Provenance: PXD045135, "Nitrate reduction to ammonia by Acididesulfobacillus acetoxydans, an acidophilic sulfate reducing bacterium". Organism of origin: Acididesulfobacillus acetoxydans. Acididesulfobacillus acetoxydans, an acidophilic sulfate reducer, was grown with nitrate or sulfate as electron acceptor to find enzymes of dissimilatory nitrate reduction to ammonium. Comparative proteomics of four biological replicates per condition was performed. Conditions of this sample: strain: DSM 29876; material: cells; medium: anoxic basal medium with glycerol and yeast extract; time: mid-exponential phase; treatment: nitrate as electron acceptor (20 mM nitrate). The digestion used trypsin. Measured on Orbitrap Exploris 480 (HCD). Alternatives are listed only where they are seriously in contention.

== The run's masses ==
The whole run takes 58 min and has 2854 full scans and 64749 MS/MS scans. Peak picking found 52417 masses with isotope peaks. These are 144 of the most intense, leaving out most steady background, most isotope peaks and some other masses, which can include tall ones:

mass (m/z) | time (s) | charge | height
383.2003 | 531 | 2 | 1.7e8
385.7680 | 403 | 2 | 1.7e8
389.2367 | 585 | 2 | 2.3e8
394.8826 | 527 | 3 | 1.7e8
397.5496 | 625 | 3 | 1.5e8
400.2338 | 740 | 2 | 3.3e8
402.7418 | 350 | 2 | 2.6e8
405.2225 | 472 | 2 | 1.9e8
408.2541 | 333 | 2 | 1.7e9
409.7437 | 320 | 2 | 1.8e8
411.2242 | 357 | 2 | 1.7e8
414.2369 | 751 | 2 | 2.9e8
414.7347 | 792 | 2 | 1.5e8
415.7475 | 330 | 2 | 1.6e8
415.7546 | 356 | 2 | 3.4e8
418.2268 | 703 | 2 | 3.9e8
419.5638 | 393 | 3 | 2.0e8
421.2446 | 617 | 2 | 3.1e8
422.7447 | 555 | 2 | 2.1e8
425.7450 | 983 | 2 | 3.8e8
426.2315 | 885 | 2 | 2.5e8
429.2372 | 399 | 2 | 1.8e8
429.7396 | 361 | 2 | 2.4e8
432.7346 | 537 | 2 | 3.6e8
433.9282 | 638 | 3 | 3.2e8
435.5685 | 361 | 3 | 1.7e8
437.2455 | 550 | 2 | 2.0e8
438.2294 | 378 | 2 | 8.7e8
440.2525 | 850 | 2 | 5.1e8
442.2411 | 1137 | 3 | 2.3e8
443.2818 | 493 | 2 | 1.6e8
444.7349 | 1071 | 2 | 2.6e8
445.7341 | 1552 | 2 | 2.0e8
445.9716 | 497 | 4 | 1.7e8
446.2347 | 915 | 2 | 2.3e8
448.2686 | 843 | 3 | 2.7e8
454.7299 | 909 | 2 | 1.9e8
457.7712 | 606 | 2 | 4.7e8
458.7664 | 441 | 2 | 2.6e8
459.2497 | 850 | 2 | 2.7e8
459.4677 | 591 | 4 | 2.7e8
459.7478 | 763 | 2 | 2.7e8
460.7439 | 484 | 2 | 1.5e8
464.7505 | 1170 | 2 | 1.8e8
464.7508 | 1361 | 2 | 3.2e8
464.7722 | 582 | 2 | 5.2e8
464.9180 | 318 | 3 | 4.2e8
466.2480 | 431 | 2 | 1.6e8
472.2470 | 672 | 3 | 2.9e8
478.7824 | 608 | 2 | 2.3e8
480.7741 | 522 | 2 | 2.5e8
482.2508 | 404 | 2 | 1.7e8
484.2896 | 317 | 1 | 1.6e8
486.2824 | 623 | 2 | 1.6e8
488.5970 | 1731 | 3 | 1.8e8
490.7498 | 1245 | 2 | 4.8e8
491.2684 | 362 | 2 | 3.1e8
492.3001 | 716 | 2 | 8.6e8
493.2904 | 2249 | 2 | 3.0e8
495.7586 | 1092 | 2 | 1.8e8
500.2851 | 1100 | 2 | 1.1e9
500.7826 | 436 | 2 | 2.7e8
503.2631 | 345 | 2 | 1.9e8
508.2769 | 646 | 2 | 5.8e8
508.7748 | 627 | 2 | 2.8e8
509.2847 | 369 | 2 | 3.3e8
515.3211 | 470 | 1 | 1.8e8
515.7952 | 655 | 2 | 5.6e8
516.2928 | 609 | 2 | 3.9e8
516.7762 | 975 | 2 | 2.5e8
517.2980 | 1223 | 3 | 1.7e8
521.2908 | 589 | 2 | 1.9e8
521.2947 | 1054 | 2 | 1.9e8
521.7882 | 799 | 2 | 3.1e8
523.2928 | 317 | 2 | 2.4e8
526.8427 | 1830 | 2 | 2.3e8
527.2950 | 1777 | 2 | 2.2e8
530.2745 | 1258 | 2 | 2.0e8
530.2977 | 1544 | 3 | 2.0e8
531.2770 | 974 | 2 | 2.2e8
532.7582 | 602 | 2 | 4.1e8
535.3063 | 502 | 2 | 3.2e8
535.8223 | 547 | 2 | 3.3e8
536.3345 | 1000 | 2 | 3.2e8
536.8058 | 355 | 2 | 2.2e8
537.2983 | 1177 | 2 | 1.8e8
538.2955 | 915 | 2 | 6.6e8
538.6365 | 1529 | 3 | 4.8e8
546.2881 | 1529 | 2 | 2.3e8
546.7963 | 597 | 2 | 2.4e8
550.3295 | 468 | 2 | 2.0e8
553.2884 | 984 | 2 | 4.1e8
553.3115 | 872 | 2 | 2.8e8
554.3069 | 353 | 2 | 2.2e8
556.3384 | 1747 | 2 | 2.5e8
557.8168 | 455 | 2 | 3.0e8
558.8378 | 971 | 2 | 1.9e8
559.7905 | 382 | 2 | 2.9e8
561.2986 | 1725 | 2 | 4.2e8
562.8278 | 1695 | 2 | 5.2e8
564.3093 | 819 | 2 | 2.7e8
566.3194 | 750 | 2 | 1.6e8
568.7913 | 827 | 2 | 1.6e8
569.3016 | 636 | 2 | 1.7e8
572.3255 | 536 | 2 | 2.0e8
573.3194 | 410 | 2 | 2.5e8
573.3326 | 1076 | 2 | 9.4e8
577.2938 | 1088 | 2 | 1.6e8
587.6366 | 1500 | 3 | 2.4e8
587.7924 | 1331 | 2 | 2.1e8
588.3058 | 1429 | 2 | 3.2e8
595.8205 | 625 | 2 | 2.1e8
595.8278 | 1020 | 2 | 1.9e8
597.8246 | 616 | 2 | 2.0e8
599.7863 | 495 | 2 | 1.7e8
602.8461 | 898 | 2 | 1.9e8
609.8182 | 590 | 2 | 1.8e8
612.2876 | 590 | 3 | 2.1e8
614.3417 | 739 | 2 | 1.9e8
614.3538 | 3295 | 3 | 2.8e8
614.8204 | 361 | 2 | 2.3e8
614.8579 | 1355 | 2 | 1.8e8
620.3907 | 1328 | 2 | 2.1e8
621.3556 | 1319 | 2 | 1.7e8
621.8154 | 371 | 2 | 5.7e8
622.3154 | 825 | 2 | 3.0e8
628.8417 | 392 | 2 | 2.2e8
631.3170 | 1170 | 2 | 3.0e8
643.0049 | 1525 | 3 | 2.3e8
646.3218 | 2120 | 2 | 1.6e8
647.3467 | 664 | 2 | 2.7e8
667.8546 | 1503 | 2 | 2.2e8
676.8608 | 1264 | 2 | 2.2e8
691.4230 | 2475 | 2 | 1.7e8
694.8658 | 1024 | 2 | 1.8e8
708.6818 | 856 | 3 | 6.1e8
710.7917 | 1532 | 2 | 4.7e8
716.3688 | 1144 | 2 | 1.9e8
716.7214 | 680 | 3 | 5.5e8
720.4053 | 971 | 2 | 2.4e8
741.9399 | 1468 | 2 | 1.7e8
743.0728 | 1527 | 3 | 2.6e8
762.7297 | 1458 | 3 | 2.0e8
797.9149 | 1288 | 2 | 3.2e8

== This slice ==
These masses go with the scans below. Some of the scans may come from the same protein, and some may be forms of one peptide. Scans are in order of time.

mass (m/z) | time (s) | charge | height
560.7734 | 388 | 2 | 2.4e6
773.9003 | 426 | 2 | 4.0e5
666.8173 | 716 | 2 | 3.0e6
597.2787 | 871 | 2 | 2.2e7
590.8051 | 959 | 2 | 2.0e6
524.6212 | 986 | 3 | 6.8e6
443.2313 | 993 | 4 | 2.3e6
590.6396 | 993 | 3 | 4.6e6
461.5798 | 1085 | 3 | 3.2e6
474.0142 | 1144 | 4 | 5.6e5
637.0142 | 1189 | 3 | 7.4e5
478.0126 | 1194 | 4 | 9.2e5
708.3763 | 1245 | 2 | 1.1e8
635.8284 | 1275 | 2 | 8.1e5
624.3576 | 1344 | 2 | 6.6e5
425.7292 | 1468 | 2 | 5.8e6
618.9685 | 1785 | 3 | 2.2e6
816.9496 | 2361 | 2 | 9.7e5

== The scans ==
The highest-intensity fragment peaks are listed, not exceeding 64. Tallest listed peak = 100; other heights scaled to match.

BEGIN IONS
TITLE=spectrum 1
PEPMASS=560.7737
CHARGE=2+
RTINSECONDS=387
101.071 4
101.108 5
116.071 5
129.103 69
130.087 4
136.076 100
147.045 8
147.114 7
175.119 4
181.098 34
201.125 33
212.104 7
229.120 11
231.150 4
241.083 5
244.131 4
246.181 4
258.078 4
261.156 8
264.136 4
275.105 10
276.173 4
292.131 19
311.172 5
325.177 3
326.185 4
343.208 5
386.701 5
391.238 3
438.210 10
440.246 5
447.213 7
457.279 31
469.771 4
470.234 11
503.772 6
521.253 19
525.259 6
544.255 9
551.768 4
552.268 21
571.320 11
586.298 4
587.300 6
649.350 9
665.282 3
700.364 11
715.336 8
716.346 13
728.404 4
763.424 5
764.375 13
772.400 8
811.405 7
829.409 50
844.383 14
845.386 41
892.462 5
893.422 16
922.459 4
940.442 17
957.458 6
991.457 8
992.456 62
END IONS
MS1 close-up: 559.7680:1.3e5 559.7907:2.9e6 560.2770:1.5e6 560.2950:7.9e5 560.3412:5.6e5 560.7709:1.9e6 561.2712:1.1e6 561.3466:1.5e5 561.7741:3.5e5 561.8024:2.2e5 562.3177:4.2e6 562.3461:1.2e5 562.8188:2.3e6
Best candidate: YQEENPNVK
Estimated confidence: 0.99
Annotation: 136.076 = imm. Y; 129.103 = y1-H2O; 829.409 = y7; 457.279 = y4; 292.131 = b2; 940.442 = y8-NH3; 700.364 = y6; 571.320 = y5; 470.234 = y8-H2O++; 275.105 = b2-NH3; 811.405 = y7-H2O; 147.114 = y1; 957.458 = y8; 101.108 = imm. K; 311.172 = internal PNV; 440.246 = y4-NH3; 264.136 = a2; 101.071 = imm. Q; 551.768 = precursor-H2O++; 130.087 = y1-NH3; 246.181 = y2

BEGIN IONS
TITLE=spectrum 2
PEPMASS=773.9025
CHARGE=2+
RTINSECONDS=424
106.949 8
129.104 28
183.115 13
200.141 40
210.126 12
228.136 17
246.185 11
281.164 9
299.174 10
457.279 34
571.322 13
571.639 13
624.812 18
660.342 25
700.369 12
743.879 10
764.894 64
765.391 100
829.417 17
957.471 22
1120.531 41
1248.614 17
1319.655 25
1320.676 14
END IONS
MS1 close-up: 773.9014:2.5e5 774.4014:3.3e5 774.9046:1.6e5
Against scan 1, this peptide measures about 426.26 Da heavier. Recurring here: scan 1's y2, y4, y5, y6, y7 and y8.
Best candidate: QVAKYQEENPNVK
Estimated confidence: 0.99
Annotation: 765.391 = precursor-NH3++; 764.894 = precursor-H2O++; 1120.531 = y9; 200.141 = a2; 457.279 = y4; 129.104 = y1-H2O; 660.342 = y11++; 1319.655 = y11; 957.471 = y8; 624.812 = y10++; 829.417 = y7; 1248.614 = y10; 228.136 = b2; 571.322 = y5; 210.126 = b2-H2O; 700.369 = y6; 246.185 = y2; 299.174 = b3; 281.164 = b3-H2O

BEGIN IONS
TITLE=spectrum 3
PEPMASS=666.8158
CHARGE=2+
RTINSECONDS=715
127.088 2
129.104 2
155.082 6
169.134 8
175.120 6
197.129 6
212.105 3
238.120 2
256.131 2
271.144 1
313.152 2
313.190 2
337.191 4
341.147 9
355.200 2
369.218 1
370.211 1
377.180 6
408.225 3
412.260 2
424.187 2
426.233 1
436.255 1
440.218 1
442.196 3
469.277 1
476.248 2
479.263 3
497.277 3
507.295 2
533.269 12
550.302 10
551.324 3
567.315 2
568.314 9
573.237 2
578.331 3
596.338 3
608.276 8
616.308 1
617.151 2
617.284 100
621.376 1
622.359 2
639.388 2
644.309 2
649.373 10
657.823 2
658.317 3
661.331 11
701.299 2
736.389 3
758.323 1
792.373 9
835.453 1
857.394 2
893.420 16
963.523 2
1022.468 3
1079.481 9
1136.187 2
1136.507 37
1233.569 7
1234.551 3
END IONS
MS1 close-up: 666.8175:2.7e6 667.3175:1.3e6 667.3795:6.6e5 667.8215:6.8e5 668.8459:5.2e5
Best candidate: VPGGETMQGVSDR
Estimated confidence: 0.99
Annotation: 617.284 = y12++; 1136.507 = y11; 893.420 = y8; 533.269 = y5; 661.331 = y6; 792.373 = y7; 1079.481 = y10; 341.147 = internal PGGE; 169.134 = a2; 608.276 = y12-H2O++; 1233.569 = y12; 175.120 = y1; 377.180 = y3; 155.082 = internal PG; 197.129 = b2; 442.196 = internal PGGET; 1022.468 = y9; 212.105 = internal PGG; 644.309 = y6-NH3; 857.394 = b9; 573.237 = internal PGGETM; 476.248 = y4; 127.088 = internal PG-CO; 440.218 = b5

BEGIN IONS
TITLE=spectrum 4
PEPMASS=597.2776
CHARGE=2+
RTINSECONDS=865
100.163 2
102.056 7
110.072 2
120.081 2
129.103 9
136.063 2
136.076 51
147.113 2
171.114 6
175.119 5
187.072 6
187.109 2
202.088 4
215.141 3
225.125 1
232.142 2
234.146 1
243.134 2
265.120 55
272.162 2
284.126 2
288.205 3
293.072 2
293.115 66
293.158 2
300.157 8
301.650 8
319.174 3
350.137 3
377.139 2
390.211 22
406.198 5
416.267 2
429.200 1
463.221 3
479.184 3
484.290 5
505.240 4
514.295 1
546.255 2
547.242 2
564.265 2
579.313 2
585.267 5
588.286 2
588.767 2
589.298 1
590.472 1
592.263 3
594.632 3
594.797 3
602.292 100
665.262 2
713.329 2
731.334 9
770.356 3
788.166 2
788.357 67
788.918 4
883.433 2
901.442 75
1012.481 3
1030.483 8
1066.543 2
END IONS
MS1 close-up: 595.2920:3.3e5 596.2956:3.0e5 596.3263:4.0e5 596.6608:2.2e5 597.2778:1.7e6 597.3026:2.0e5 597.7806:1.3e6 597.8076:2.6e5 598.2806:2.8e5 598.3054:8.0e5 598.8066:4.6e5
Best candidate: YELGEPDASGR
Estimated confidence: 0.99
Annotation: 602.292 = y6; 901.442 = y9; 788.357 = y8; 293.115 = b2; 265.120 = a2; 136.076 = imm. Y; 390.211 = y4; 731.334 = y7; 1030.483 = y10; 300.157 = internal ELG; 301.650 = y6++; 102.056 = imm. E; 171.114 = internal LG; 187.072 = internal GE; 175.119 = y1; 406.198 = b3; 585.267 = y6-NH3; 505.240 = y5; 1012.481 = y10-H2O; 319.174 = y3; 463.221 = b4; 215.141 = internal EL-CO; 592.263 = b5; 588.767 = precursor-NH3++; 232.142 = y2; 564.265 = a5; 284.126 = internal GEP; 883.433 = y9-H2O; 243.134 = internal EL; 713.329 = y7-H2O; 429.200 = internal ELGE; 225.125 = internal EL-H2O

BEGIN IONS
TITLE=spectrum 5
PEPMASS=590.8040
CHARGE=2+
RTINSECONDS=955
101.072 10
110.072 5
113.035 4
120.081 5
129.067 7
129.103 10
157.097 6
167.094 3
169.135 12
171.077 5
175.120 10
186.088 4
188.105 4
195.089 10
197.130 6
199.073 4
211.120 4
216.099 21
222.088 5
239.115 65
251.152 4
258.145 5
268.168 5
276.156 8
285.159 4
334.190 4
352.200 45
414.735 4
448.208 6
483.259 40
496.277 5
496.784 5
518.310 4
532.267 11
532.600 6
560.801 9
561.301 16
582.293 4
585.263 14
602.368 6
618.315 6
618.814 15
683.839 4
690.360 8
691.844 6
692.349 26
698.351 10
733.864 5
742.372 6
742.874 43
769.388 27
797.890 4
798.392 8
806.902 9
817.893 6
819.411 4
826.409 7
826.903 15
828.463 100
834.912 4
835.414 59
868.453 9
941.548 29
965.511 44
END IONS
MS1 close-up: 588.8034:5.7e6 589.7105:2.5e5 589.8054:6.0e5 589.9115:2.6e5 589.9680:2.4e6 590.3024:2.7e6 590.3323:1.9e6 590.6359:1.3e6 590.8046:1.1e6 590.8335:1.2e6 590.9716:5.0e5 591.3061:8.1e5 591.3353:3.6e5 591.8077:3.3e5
Best candidate: TNPVALHGDEK
Estimated confidence: 0.99
Annotation: 965.511 = y9; 483.259 = b5; 769.388 = y7; 216.099 = b2; 585.263 = y5; 698.351 = y6; 129.103 = y1-H2O; 868.453 = y8; 276.156 = y2; 448.208 = y4; 258.145 = y2-H2O; 110.072 = imm. H; 268.168 = internal PVA; 285.159 = a3; 518.310 = internal PVALH; 582.293 = precursor-NH3++; 199.073 = b2-NH3; 188.105 = a2

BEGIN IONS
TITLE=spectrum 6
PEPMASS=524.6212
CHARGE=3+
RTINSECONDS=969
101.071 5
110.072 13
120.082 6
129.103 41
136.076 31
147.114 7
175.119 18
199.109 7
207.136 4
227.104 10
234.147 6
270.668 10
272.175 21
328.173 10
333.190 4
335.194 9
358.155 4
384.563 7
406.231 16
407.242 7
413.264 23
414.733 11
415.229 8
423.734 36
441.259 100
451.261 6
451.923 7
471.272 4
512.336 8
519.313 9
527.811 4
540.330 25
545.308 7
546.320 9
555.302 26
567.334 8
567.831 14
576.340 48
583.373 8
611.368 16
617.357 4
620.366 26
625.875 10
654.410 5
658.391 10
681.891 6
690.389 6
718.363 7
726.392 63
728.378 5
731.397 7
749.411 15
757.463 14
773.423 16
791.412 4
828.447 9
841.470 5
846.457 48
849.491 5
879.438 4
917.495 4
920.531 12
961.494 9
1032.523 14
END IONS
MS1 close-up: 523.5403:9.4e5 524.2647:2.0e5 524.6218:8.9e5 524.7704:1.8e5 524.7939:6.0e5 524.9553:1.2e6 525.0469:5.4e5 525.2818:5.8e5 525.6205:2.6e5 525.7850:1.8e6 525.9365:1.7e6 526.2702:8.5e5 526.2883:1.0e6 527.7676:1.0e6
Best candidate: RGNIVADPETLATSK
Estimated confidence: 0.99
Annotation: 441.259 = b4; 726.392 = b7; 846.457 = y8; 129.103 = y1-H2O; 423.734 = y8++; 620.366 = y6; 540.330 = b5; 413.264 = a4; 611.368 = b6; 406.231 = y4; 749.411 = y7; 1032.523 = y10; 414.733 = y8-H2O++; 227.104 = internal PE; 270.668 = b5++; 328.173 = b3; 961.494 = y9; 335.194 = y3; 519.313 = y5; 828.447 = y8-H2O; 512.336 = a5; 583.373 = a6; 415.229 = y8-NH3++; 199.109 = internal PE-CO; 731.397 = y7-H2O; 147.114 = y1; 234.147 = y2

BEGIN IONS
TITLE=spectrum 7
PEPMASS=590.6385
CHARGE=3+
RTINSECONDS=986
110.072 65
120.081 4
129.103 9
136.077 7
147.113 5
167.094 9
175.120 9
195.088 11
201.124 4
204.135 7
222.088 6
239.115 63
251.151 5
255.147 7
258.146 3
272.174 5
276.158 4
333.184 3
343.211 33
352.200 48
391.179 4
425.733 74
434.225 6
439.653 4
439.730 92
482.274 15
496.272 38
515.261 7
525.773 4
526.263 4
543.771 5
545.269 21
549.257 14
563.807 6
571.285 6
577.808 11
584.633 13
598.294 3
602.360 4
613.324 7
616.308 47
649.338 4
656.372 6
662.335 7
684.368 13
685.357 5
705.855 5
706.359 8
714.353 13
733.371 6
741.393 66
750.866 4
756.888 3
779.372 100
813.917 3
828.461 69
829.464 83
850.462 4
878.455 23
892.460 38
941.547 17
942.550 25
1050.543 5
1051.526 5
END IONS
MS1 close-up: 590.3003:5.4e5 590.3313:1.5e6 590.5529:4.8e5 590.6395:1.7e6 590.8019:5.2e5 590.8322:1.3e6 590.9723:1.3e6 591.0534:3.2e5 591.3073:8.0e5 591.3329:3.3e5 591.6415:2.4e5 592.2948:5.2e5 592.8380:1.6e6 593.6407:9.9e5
Best candidate: LRDEGIGHLYASDAPR
Estimated confidence: 0.99
Annotation: 779.372 = y7; 439.730 = b8++; 741.393 = b7; 110.072 = imm. H; 616.308 = y6; 496.272 = b9++; 892.460 = y8; 343.211 = y3; 878.455 = b8; 545.269 = y5; 714.353 = b13++; 584.633 = precursor-H2O+++; 684.368 = b6; 577.808 = b10++; 195.088 = internal GH; 167.094 = internal GH-CO; 175.120 = y1; 136.077 = imm. Y; 255.147 = y2-NH3; 613.324 = b11++; 515.261 = y9++; 571.285 = b5; 656.372 = a6; 251.151 = internal HL; 543.771 = y10++; 272.174 = y2; 850.462 = a8; 750.866 = y14++; 598.294 = y6-H2O
Probable second peptide in the scan: ISGEVHRLPGYSNTNALDTEGK/4 at m/z 590.30, with 147.113 = y1; 201.124 = b2; 204.135 = y2; 258.146 = b3; 434.225 = y4; 549.257 = y5; 662.335 = y6; 733.371 = y7

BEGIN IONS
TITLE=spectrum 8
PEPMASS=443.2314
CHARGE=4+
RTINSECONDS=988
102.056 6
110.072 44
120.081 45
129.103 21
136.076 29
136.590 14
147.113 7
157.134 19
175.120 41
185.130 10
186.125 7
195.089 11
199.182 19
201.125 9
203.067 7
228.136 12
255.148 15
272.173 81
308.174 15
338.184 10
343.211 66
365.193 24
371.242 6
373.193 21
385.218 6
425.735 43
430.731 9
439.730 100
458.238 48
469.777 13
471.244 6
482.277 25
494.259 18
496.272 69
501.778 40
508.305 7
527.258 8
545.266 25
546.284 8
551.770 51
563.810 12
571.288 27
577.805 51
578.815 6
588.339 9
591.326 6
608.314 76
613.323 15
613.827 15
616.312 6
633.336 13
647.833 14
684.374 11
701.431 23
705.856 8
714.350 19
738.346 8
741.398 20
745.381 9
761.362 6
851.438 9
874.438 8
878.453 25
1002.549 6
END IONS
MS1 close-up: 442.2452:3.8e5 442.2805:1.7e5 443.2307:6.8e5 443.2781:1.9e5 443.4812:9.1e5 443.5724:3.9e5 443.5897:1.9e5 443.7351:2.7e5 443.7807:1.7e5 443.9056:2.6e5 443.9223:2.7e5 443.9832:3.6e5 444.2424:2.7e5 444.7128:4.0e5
Same neutral mass as scan 7, at another charge and at about the same time. Recurring here: scan 7's b10++, b11++, b13++, y1, y2, y3, y5 and y6.
Best candidate: LRDEGIGHLYASDAPR
Estimated confidence: 0.99
Annotation: 439.730 = b8++; 272.173 = y2; 496.272 = b9++; 343.211 = y3; 577.805 = b10++; 458.238 = y4; 110.072 = imm. H; 175.120 = y1; 136.076 = imm. Y; 571.288 = b5; 545.266 = y5; 878.453 = b8; 365.193 = internal GIGH; 741.398 = b7; 714.350 = b13++; 308.174 = internal IGH; 613.827 = b11++ M+1; 613.323 = b11++; 255.148 = y2-NH3; 647.833 = b12-H2O++; 136.590 = y2++; 228.136 = internal GIG; 195.089 = internal GH; 684.374 = b6; 874.438 = y8-H2O; 527.258 = y5-H2O; 203.067 = internal SD; 761.362 = y7-H2O; 616.312 = y6; 102.056 = imm. E; 385.218 = b3

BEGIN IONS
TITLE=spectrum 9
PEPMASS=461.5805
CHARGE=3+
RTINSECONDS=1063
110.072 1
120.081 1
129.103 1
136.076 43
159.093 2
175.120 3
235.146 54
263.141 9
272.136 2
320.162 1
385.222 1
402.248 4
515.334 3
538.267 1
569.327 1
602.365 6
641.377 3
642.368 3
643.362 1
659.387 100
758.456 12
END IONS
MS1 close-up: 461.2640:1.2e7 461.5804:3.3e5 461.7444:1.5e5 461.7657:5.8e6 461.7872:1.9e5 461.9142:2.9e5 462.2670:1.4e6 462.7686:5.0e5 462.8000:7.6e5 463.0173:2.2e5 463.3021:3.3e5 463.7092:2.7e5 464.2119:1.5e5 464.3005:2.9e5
Best candidate: HGETLWNLEKR
Estimated confidence: 0.90
Annotation: 659.387 = y5; 642.368 = y5-NH3; 175.120 = y1; 641.377 = y5-H2O; 159.093 = imm. W; 110.072 = imm. H; 538.267 = b5
Probable second peptide in the scan: YVGSLLNR/2 at m/z 461.26, with 263.141 = b2; 320.162 = b3; 402.248 = y3; 515.334 = y4; 602.365 = y5; 758.456 = y7

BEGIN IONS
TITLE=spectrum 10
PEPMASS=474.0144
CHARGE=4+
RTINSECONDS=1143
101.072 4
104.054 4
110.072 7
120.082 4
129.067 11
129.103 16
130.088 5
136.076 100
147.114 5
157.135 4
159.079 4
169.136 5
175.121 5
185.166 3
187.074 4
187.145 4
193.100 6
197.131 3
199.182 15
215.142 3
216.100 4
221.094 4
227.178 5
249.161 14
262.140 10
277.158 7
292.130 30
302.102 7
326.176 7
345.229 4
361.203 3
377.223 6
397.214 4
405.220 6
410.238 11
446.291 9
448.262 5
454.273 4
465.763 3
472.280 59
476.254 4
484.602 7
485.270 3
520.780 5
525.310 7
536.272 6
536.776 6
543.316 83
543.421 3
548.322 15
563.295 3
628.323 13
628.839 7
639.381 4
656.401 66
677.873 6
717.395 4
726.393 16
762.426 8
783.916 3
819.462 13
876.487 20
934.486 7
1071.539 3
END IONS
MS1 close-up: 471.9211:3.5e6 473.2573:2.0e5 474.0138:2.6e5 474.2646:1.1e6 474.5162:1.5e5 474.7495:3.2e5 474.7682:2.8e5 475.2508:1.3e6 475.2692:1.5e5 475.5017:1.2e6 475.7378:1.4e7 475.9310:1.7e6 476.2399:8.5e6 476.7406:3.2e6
Best candidate: LLTNPVALHGDEKGW[+15.9949]VK
Estimated confidence: 0.40
Annotation: 129.103 = y1-H2O; 726.393 = y13++; 199.182 = a2; 628.323 = y11++; 762.426 = y6; 484.602 = y13+++; 110.072 = imm. H; 934.486 = y8; 536.776 = y9++ M+1; 677.873 = y12++; 536.272 = y9++; 227.178 = b2; 147.114 = y1; 448.262 = y3; 130.088 = y1-NH3; 717.395 = y13-H2O++; 1071.539 = y9

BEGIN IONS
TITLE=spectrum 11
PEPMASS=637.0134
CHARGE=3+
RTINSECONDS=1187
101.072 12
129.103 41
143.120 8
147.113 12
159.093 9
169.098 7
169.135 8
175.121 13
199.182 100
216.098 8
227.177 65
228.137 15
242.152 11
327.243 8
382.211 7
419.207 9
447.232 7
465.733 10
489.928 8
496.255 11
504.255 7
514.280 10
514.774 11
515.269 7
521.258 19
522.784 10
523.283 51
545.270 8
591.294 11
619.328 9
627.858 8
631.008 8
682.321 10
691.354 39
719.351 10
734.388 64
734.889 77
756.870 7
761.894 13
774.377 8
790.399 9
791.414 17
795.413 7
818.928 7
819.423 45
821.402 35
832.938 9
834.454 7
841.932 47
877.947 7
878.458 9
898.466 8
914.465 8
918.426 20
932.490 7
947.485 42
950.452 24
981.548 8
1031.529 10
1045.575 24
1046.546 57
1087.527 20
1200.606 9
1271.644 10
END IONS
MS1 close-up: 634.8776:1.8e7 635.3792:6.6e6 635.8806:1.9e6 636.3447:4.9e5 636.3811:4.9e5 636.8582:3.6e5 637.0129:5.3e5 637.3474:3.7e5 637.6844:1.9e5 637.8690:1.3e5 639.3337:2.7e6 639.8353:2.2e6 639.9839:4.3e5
Best candidate: LLTNPVALHGDEKGW[+31.9898]VK
Estimated confidence: 0.80
Annotation: 199.182 = a2; 734.889 = y13++ M+1; 227.177 = b2; 734.388 = y13++; 841.932 = y15++; 129.103 = y1-H2O; 950.452 = y8; 1087.527 = y9; 791.414 = y14++; 147.113 = y1; 1271.644 = y11; 1200.606 = y10; 159.093 = imm. W; 832.938 = y15-H2O++; 631.008 = precursor-H2O+++; 898.466 = y16++; 382.211 = internal NPVA; 447.232 = y3-NH3; 504.255 = y4-NH3

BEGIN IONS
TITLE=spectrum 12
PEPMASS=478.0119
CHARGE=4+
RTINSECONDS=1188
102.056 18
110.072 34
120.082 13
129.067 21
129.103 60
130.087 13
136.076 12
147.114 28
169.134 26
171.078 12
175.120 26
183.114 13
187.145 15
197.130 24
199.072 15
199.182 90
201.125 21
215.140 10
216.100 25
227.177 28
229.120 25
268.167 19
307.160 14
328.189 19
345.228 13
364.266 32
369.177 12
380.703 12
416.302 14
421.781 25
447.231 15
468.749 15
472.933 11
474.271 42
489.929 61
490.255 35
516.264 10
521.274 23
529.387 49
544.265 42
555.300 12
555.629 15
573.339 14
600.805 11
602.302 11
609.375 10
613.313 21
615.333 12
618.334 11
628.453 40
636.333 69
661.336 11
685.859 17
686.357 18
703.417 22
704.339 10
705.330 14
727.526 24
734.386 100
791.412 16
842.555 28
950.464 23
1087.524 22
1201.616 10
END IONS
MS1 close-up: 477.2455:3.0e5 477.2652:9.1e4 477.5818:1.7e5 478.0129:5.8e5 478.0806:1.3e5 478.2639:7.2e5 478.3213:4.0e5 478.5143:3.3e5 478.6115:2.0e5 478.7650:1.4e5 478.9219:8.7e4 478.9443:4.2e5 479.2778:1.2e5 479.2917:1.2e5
Best candidate: LLTNPVALHGDEKGW[+31.9898]VK
Estimated confidence: 0.85
Annotation: 734.386 = y13++; 199.182 = a2; 636.333 = y11++; 489.929 = y13+++; 129.103 = y1-H2O; 544.265 = y9++; 110.072 = imm. H; 147.114 = y1; 227.177 = b2; 169.134 = internal PV-CO; 216.100 = internal TN; 197.130 = internal PV; 521.274 = y4; 950.464 = y8; 1087.524 = y9; 268.167 = internal PVA; 102.056 = imm. E; 686.357 = y12++ M+1; 685.859 = y12++; 791.412 = y14++; 447.231 = y7++; 187.145 = internal LT-CO; 130.087 = y1-NH3; 380.703 = y6-H2O++; 600.805 = y10++; 215.140 = internal LT

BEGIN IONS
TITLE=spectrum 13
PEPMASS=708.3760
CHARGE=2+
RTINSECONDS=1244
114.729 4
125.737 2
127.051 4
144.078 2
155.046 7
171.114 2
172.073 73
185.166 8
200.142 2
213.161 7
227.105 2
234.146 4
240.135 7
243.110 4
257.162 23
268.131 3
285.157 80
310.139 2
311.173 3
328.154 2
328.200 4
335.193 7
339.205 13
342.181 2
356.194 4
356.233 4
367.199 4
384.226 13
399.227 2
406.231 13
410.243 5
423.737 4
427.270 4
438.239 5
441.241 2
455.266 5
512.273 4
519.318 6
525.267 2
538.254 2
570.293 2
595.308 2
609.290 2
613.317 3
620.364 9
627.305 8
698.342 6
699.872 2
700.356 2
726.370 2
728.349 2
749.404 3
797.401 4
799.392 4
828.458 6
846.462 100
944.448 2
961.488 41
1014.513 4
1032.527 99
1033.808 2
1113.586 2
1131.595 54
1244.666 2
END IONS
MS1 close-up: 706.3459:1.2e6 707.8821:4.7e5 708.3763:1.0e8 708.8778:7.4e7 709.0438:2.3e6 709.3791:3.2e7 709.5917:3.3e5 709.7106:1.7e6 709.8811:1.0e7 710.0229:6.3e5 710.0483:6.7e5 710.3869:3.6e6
Relative to scan 6, this peptide measures about 156.10 Da lighter. The peaks in common include scan 6's y4, y5, y6, y7, y8, y8++, y9 and y10. Moved by the same mass: that scan's b3 to 172.073 (b2 here), b4 to 285.157 (b3 here), b5 to 384.226 (b4 here), b6 to 455.266 (b5 here), b7 to 570.293 (b6 here).
Best candidate: GNIVADPETLATSK
Estimated confidence: 0.99
Annotation: 846.462 = y8; 1032.527 = y10; 285.157 = b3; 172.073 = b2; 1131.595 = y11; 961.488 = y9; 257.162 = a3; 406.231 = y4; 384.226 = b4; 620.364 = y6; 185.166 = internal IV-CO; 335.193 = y3; 155.046 = b2-NH3; 213.161 = internal IV; 828.458 = y8-H2O; 519.318 = y5; 438.239 = b5-NH3; 455.266 = b5; 423.737 = y8++; 367.199 = b4-NH3; 1014.513 = y10-H2O; 356.233 = a4; 512.273 = internal PETLA; 234.146 = y2; 427.270 = a5; 749.404 = y7; 268.131 = b3-NH3; 328.154 = internal PET; 171.114 = internal VA; 1113.586 = y11-H2O; 144.078 = a2; 227.105 = internal PE; 570.293 = b6; 310.139 = internal PET-H2O; 399.227 = internal IVAD

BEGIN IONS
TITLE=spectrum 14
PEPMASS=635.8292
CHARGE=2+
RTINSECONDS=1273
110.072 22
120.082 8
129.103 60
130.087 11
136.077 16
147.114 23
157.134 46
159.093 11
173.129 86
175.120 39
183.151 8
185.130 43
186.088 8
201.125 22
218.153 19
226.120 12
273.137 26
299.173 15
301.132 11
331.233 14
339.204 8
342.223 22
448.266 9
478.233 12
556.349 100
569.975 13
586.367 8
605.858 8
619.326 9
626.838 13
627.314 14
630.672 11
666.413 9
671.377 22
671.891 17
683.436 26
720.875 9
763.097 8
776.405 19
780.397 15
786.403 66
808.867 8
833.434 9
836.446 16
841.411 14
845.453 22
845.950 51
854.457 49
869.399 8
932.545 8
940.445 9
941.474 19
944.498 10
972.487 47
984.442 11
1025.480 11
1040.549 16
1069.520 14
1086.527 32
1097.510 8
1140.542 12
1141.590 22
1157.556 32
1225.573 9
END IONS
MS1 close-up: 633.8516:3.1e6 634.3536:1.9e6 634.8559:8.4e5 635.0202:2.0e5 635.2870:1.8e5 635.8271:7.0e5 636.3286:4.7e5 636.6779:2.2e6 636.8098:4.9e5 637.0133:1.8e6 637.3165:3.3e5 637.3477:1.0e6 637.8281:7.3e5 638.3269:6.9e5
Best candidate: IANWDDPQIAK
Estimated confidence: 0.99
Annotation: 556.349 = y5; 786.403 = y7; 129.103 = y1-H2O; 972.487 = y8; 157.134 = a2; 185.130 = b2; 1157.556 = y10; 1086.527 = y9; 147.114 = y1; 201.125 = y2-NH3; 671.377 = y6; 218.153 = y2; 299.173 = b3; 627.314 = precursor-NH3++; 331.233 = y3; 478.233 = y8-NH3++; 1140.542 = y10-NH3; 159.093 = imm. W; 130.087 = y1-NH3; 339.204 = internal PQI

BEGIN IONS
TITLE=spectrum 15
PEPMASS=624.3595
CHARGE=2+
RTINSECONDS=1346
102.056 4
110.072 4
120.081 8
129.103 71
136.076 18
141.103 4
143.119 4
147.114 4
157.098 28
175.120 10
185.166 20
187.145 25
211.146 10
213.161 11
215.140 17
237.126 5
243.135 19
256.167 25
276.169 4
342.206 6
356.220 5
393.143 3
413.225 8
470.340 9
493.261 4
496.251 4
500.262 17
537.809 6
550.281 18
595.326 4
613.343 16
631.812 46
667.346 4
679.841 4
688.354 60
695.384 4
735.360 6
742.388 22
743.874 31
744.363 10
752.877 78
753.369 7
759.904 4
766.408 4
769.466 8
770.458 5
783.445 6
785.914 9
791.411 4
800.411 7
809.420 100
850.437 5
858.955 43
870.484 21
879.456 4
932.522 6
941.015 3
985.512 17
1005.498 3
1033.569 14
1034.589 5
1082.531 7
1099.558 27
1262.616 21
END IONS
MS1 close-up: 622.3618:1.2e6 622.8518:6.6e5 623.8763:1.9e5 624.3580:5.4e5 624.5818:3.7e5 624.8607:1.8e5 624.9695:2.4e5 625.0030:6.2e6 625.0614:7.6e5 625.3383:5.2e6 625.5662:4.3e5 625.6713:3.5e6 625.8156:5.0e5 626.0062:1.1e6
Best candidate: TITYNGQPLLK
Estimated confidence: 0.90
Annotation: 129.103 = y1-H2O; 187.145 = a2; 136.076 = imm. Y; 215.140 = b2; 1033.569 = y9; 470.340 = y4; 769.466 = y7; 932.522 = y8; 147.114 = y1
Probable second peptide in the scan: GVVLELYNDKELSHTR/3 at m/z 625.00, with 157.098 = b2; 175.120 = y1; 256.167 = b3; 276.169 = y2; 413.225 = y3; 500.262 = y4; 613.343 = y5; 742.388 = y6; 870.484 = y7; 985.512 = y8; 1099.558 = y9; 1262.616 = y10

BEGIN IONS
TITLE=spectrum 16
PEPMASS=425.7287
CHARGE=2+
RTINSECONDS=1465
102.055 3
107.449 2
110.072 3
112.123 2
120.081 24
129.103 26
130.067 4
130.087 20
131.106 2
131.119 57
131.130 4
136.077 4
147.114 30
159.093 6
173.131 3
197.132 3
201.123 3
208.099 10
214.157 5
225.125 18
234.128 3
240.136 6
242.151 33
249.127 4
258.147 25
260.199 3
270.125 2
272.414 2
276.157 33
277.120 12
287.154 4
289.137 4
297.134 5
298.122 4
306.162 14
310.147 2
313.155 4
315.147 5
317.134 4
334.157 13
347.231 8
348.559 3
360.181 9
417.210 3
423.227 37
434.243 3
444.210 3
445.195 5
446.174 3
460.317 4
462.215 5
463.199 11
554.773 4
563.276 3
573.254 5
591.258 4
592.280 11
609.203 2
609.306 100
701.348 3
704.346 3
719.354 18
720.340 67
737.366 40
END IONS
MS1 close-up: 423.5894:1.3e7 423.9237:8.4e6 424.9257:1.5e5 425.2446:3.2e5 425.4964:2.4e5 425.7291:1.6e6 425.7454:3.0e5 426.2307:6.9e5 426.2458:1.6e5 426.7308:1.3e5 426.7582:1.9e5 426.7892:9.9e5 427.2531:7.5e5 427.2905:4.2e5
Best candidate: AWGFLEK
Estimated confidence: 0.90
Annotation: 276.157 = y2; 147.114 = y1; 129.103 = y1-H2O; 258.147 = y2-H2O; 120.081 = imm. F; 130.087 = y1-NH3; 159.093 = imm. W; 315.147 = b3; 297.134 = b3-H2O; 462.215 = b4; 287.154 = a3; 102.055 = imm. E; 444.210 = b4-H2O; 704.346 = b6

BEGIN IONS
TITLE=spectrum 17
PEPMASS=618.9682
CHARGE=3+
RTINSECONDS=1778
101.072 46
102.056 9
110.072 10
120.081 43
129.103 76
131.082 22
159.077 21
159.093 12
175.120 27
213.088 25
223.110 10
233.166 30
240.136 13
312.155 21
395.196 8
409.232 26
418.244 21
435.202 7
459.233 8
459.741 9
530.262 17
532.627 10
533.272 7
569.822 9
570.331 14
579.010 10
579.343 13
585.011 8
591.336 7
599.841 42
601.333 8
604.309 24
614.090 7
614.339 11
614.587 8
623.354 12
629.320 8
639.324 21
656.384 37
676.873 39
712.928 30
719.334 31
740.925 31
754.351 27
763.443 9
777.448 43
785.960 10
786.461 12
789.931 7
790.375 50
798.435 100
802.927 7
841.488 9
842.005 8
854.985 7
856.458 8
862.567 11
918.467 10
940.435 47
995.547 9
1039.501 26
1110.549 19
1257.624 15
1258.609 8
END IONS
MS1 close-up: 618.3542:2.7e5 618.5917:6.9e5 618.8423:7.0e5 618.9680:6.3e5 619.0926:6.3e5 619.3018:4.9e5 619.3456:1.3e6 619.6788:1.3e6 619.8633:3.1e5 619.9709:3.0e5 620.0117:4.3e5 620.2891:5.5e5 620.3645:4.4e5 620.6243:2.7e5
Best candidate: SAQPDVFAVWDTEPHR
Estimated confidence: 0.99
Annotation: 940.435 = y7; 101.072 = imm. Q; 120.081 = imm. F; 175.120 = y1; 754.351 = y6; 409.232 = y3; 1039.501 = y8; 131.082 = a2; 159.077 = b2; 312.155 = internal PDV; 639.324 = y5; 1110.549 = y9; 530.262 = internal PDVFA; 159.093 = imm. W; 110.072 = imm. H; 102.056 = imm. E
Probable second peptide in the scan: RYDVQRVPALILEKADADSGVR/4 at m/z 618.59, with 418.244 = y4; 435.202 = b3; 533.272 = y5; 604.309 = y6; 719.334 = y7; 790.375 = y8; 918.467 = y9

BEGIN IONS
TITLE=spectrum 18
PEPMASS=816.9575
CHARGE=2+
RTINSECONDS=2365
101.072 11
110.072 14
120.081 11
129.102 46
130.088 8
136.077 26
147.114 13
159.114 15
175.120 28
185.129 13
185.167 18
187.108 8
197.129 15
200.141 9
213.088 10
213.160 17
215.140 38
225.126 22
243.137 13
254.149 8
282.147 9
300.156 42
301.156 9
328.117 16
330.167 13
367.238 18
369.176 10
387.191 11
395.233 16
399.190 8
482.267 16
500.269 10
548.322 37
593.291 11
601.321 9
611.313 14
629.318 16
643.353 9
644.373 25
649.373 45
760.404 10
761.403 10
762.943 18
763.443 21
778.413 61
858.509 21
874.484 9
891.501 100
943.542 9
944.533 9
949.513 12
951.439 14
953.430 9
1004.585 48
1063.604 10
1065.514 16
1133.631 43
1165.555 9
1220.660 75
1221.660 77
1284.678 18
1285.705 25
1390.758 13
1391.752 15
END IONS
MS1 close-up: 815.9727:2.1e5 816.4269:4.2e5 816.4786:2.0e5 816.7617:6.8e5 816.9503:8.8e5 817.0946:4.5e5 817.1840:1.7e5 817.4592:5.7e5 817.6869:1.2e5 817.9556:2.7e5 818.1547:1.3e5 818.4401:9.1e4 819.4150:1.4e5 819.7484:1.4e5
Best candidate: ELGLSEIIETPYLR
Estimated confidence: 0.90
Annotation: 891.501 = y7; 1221.660 = y10 M+1; 1220.660 = y10; 778.413 = y6; 1004.585 = y8; 649.373 = y5; 1133.631 = y9; 300.156 = b3; 215.140 = a2; 548.322 = y4; 175.120 = y1; 136.077 = imm. Y; 225.126 = b2-H2O; 482.267 = b5-H2O; 395.233 = b4-H2O; 629.318 = b6; 1391.752 = y12 M+1; 611.313 = b6-H2O; 243.137 = b2; 330.167 = internal LSE; 1390.758 = y12; 387.191 = internal GLSE; 500.269 = b5; 760.404 = y6-H2O; 601.321 = a6; 282.147 = b3-H2O; 874.484 = y7-NH3

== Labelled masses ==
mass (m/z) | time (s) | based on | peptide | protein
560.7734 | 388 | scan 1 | YQEENPNVK | Phosphate-binding protein (A0A8S0X3W3)
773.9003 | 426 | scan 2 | QVAKYQEENPNVK | Phosphate-binding protein (A0A8S0X3W3)
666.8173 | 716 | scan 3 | VPGGETMQGVSDR | Histidine phosphatase superfamily (A0A8S0VWV4)
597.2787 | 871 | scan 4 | YELGEPDASGR | Ferredoxin-NADP+ reductase (A0A8S0VXP4)
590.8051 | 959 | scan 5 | TNPVALHGDEK | Ferredoxin-NADP+ reductase (A0A8S0VXP4)
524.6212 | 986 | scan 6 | RGNIVADPETLATSK | Ferredoxin-NADP+ reductase (A0A8S0VXP4)
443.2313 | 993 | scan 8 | LRDEGIGHLYASDAPR | Histidine phosphatase superfamily (A0A8S0VWV4)
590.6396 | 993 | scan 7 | LRDEGIGHLYASDAPR | Histidine phosphatase superfamily (A0A8S0VWV4)
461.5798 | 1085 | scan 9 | HGETLWNLEKR | Histidine phosphatase superfamily (A0A8S0VWV4)
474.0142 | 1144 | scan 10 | LLTNPVALHGDEKGW[+15.9949]VK (only a guess) | Ferredoxin-NADP+ reductase (A0A8S0VXP4), if the peptide is right
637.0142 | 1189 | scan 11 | LLTNPVALHGDEKGW[+31.9898]VK (uncertain) | Ferredoxin-NADP+ reductase (A0A8S0VXP4), if the peptide is right
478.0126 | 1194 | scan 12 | LLTNPVALHGDEKGW[+31.9898]VK | Ferredoxin-NADP+ reductase (A0A8S0VXP4)
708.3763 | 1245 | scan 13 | GNIVADPETLATSK | Ferredoxin-NADP+ reductase (A0A8S0VXP4)
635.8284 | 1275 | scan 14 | IANWDDPQIAK | Phosphate-binding protein (A0A8S0X3W3)
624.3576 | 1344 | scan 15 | TITYNGQPLLK | Phosphate-binding protein (A0A8S0X3W3)
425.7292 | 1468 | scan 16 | AWGFLEK | Histidine phosphatase superfamily (A0A8S0VWV4)
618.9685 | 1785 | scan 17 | SAQPDVFAVWDTEPHR | Histidine phosphatase superfamily (A0A8S0VWV4)
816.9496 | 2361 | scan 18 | ELGLSEIIETPYLR | Histidine phosphatase superfamily (A0A8S0VWV4)

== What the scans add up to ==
- Scans 1, 2, 14 and 15: 4 peptides of Phosphate-binding protein (DEACI_0982, A0A8S0X3W3). These scans cover residues 61-73, 153-163 and 359-369 of its 369 residues.
- Scans 3, 7, 8, 9, 16, 17 and 18: 6 peptides of Histidine phosphatase superfamily (DEACI_1927, A0A8S0VWV4). These scans cover residues 45-55, 79-94, 105-118, 135-150 and 153-172 of its 240 residues.
- Scans 4, 5, 6, 12 and 13: 5 peptides of Ferredoxin-NADP+ reductase (DEACI_2509, A0A8S0VXP4). These scans cover residues 337-353, 360-370 and 412-426 of its 467 residues. Scans 10 and 11 may belong here too.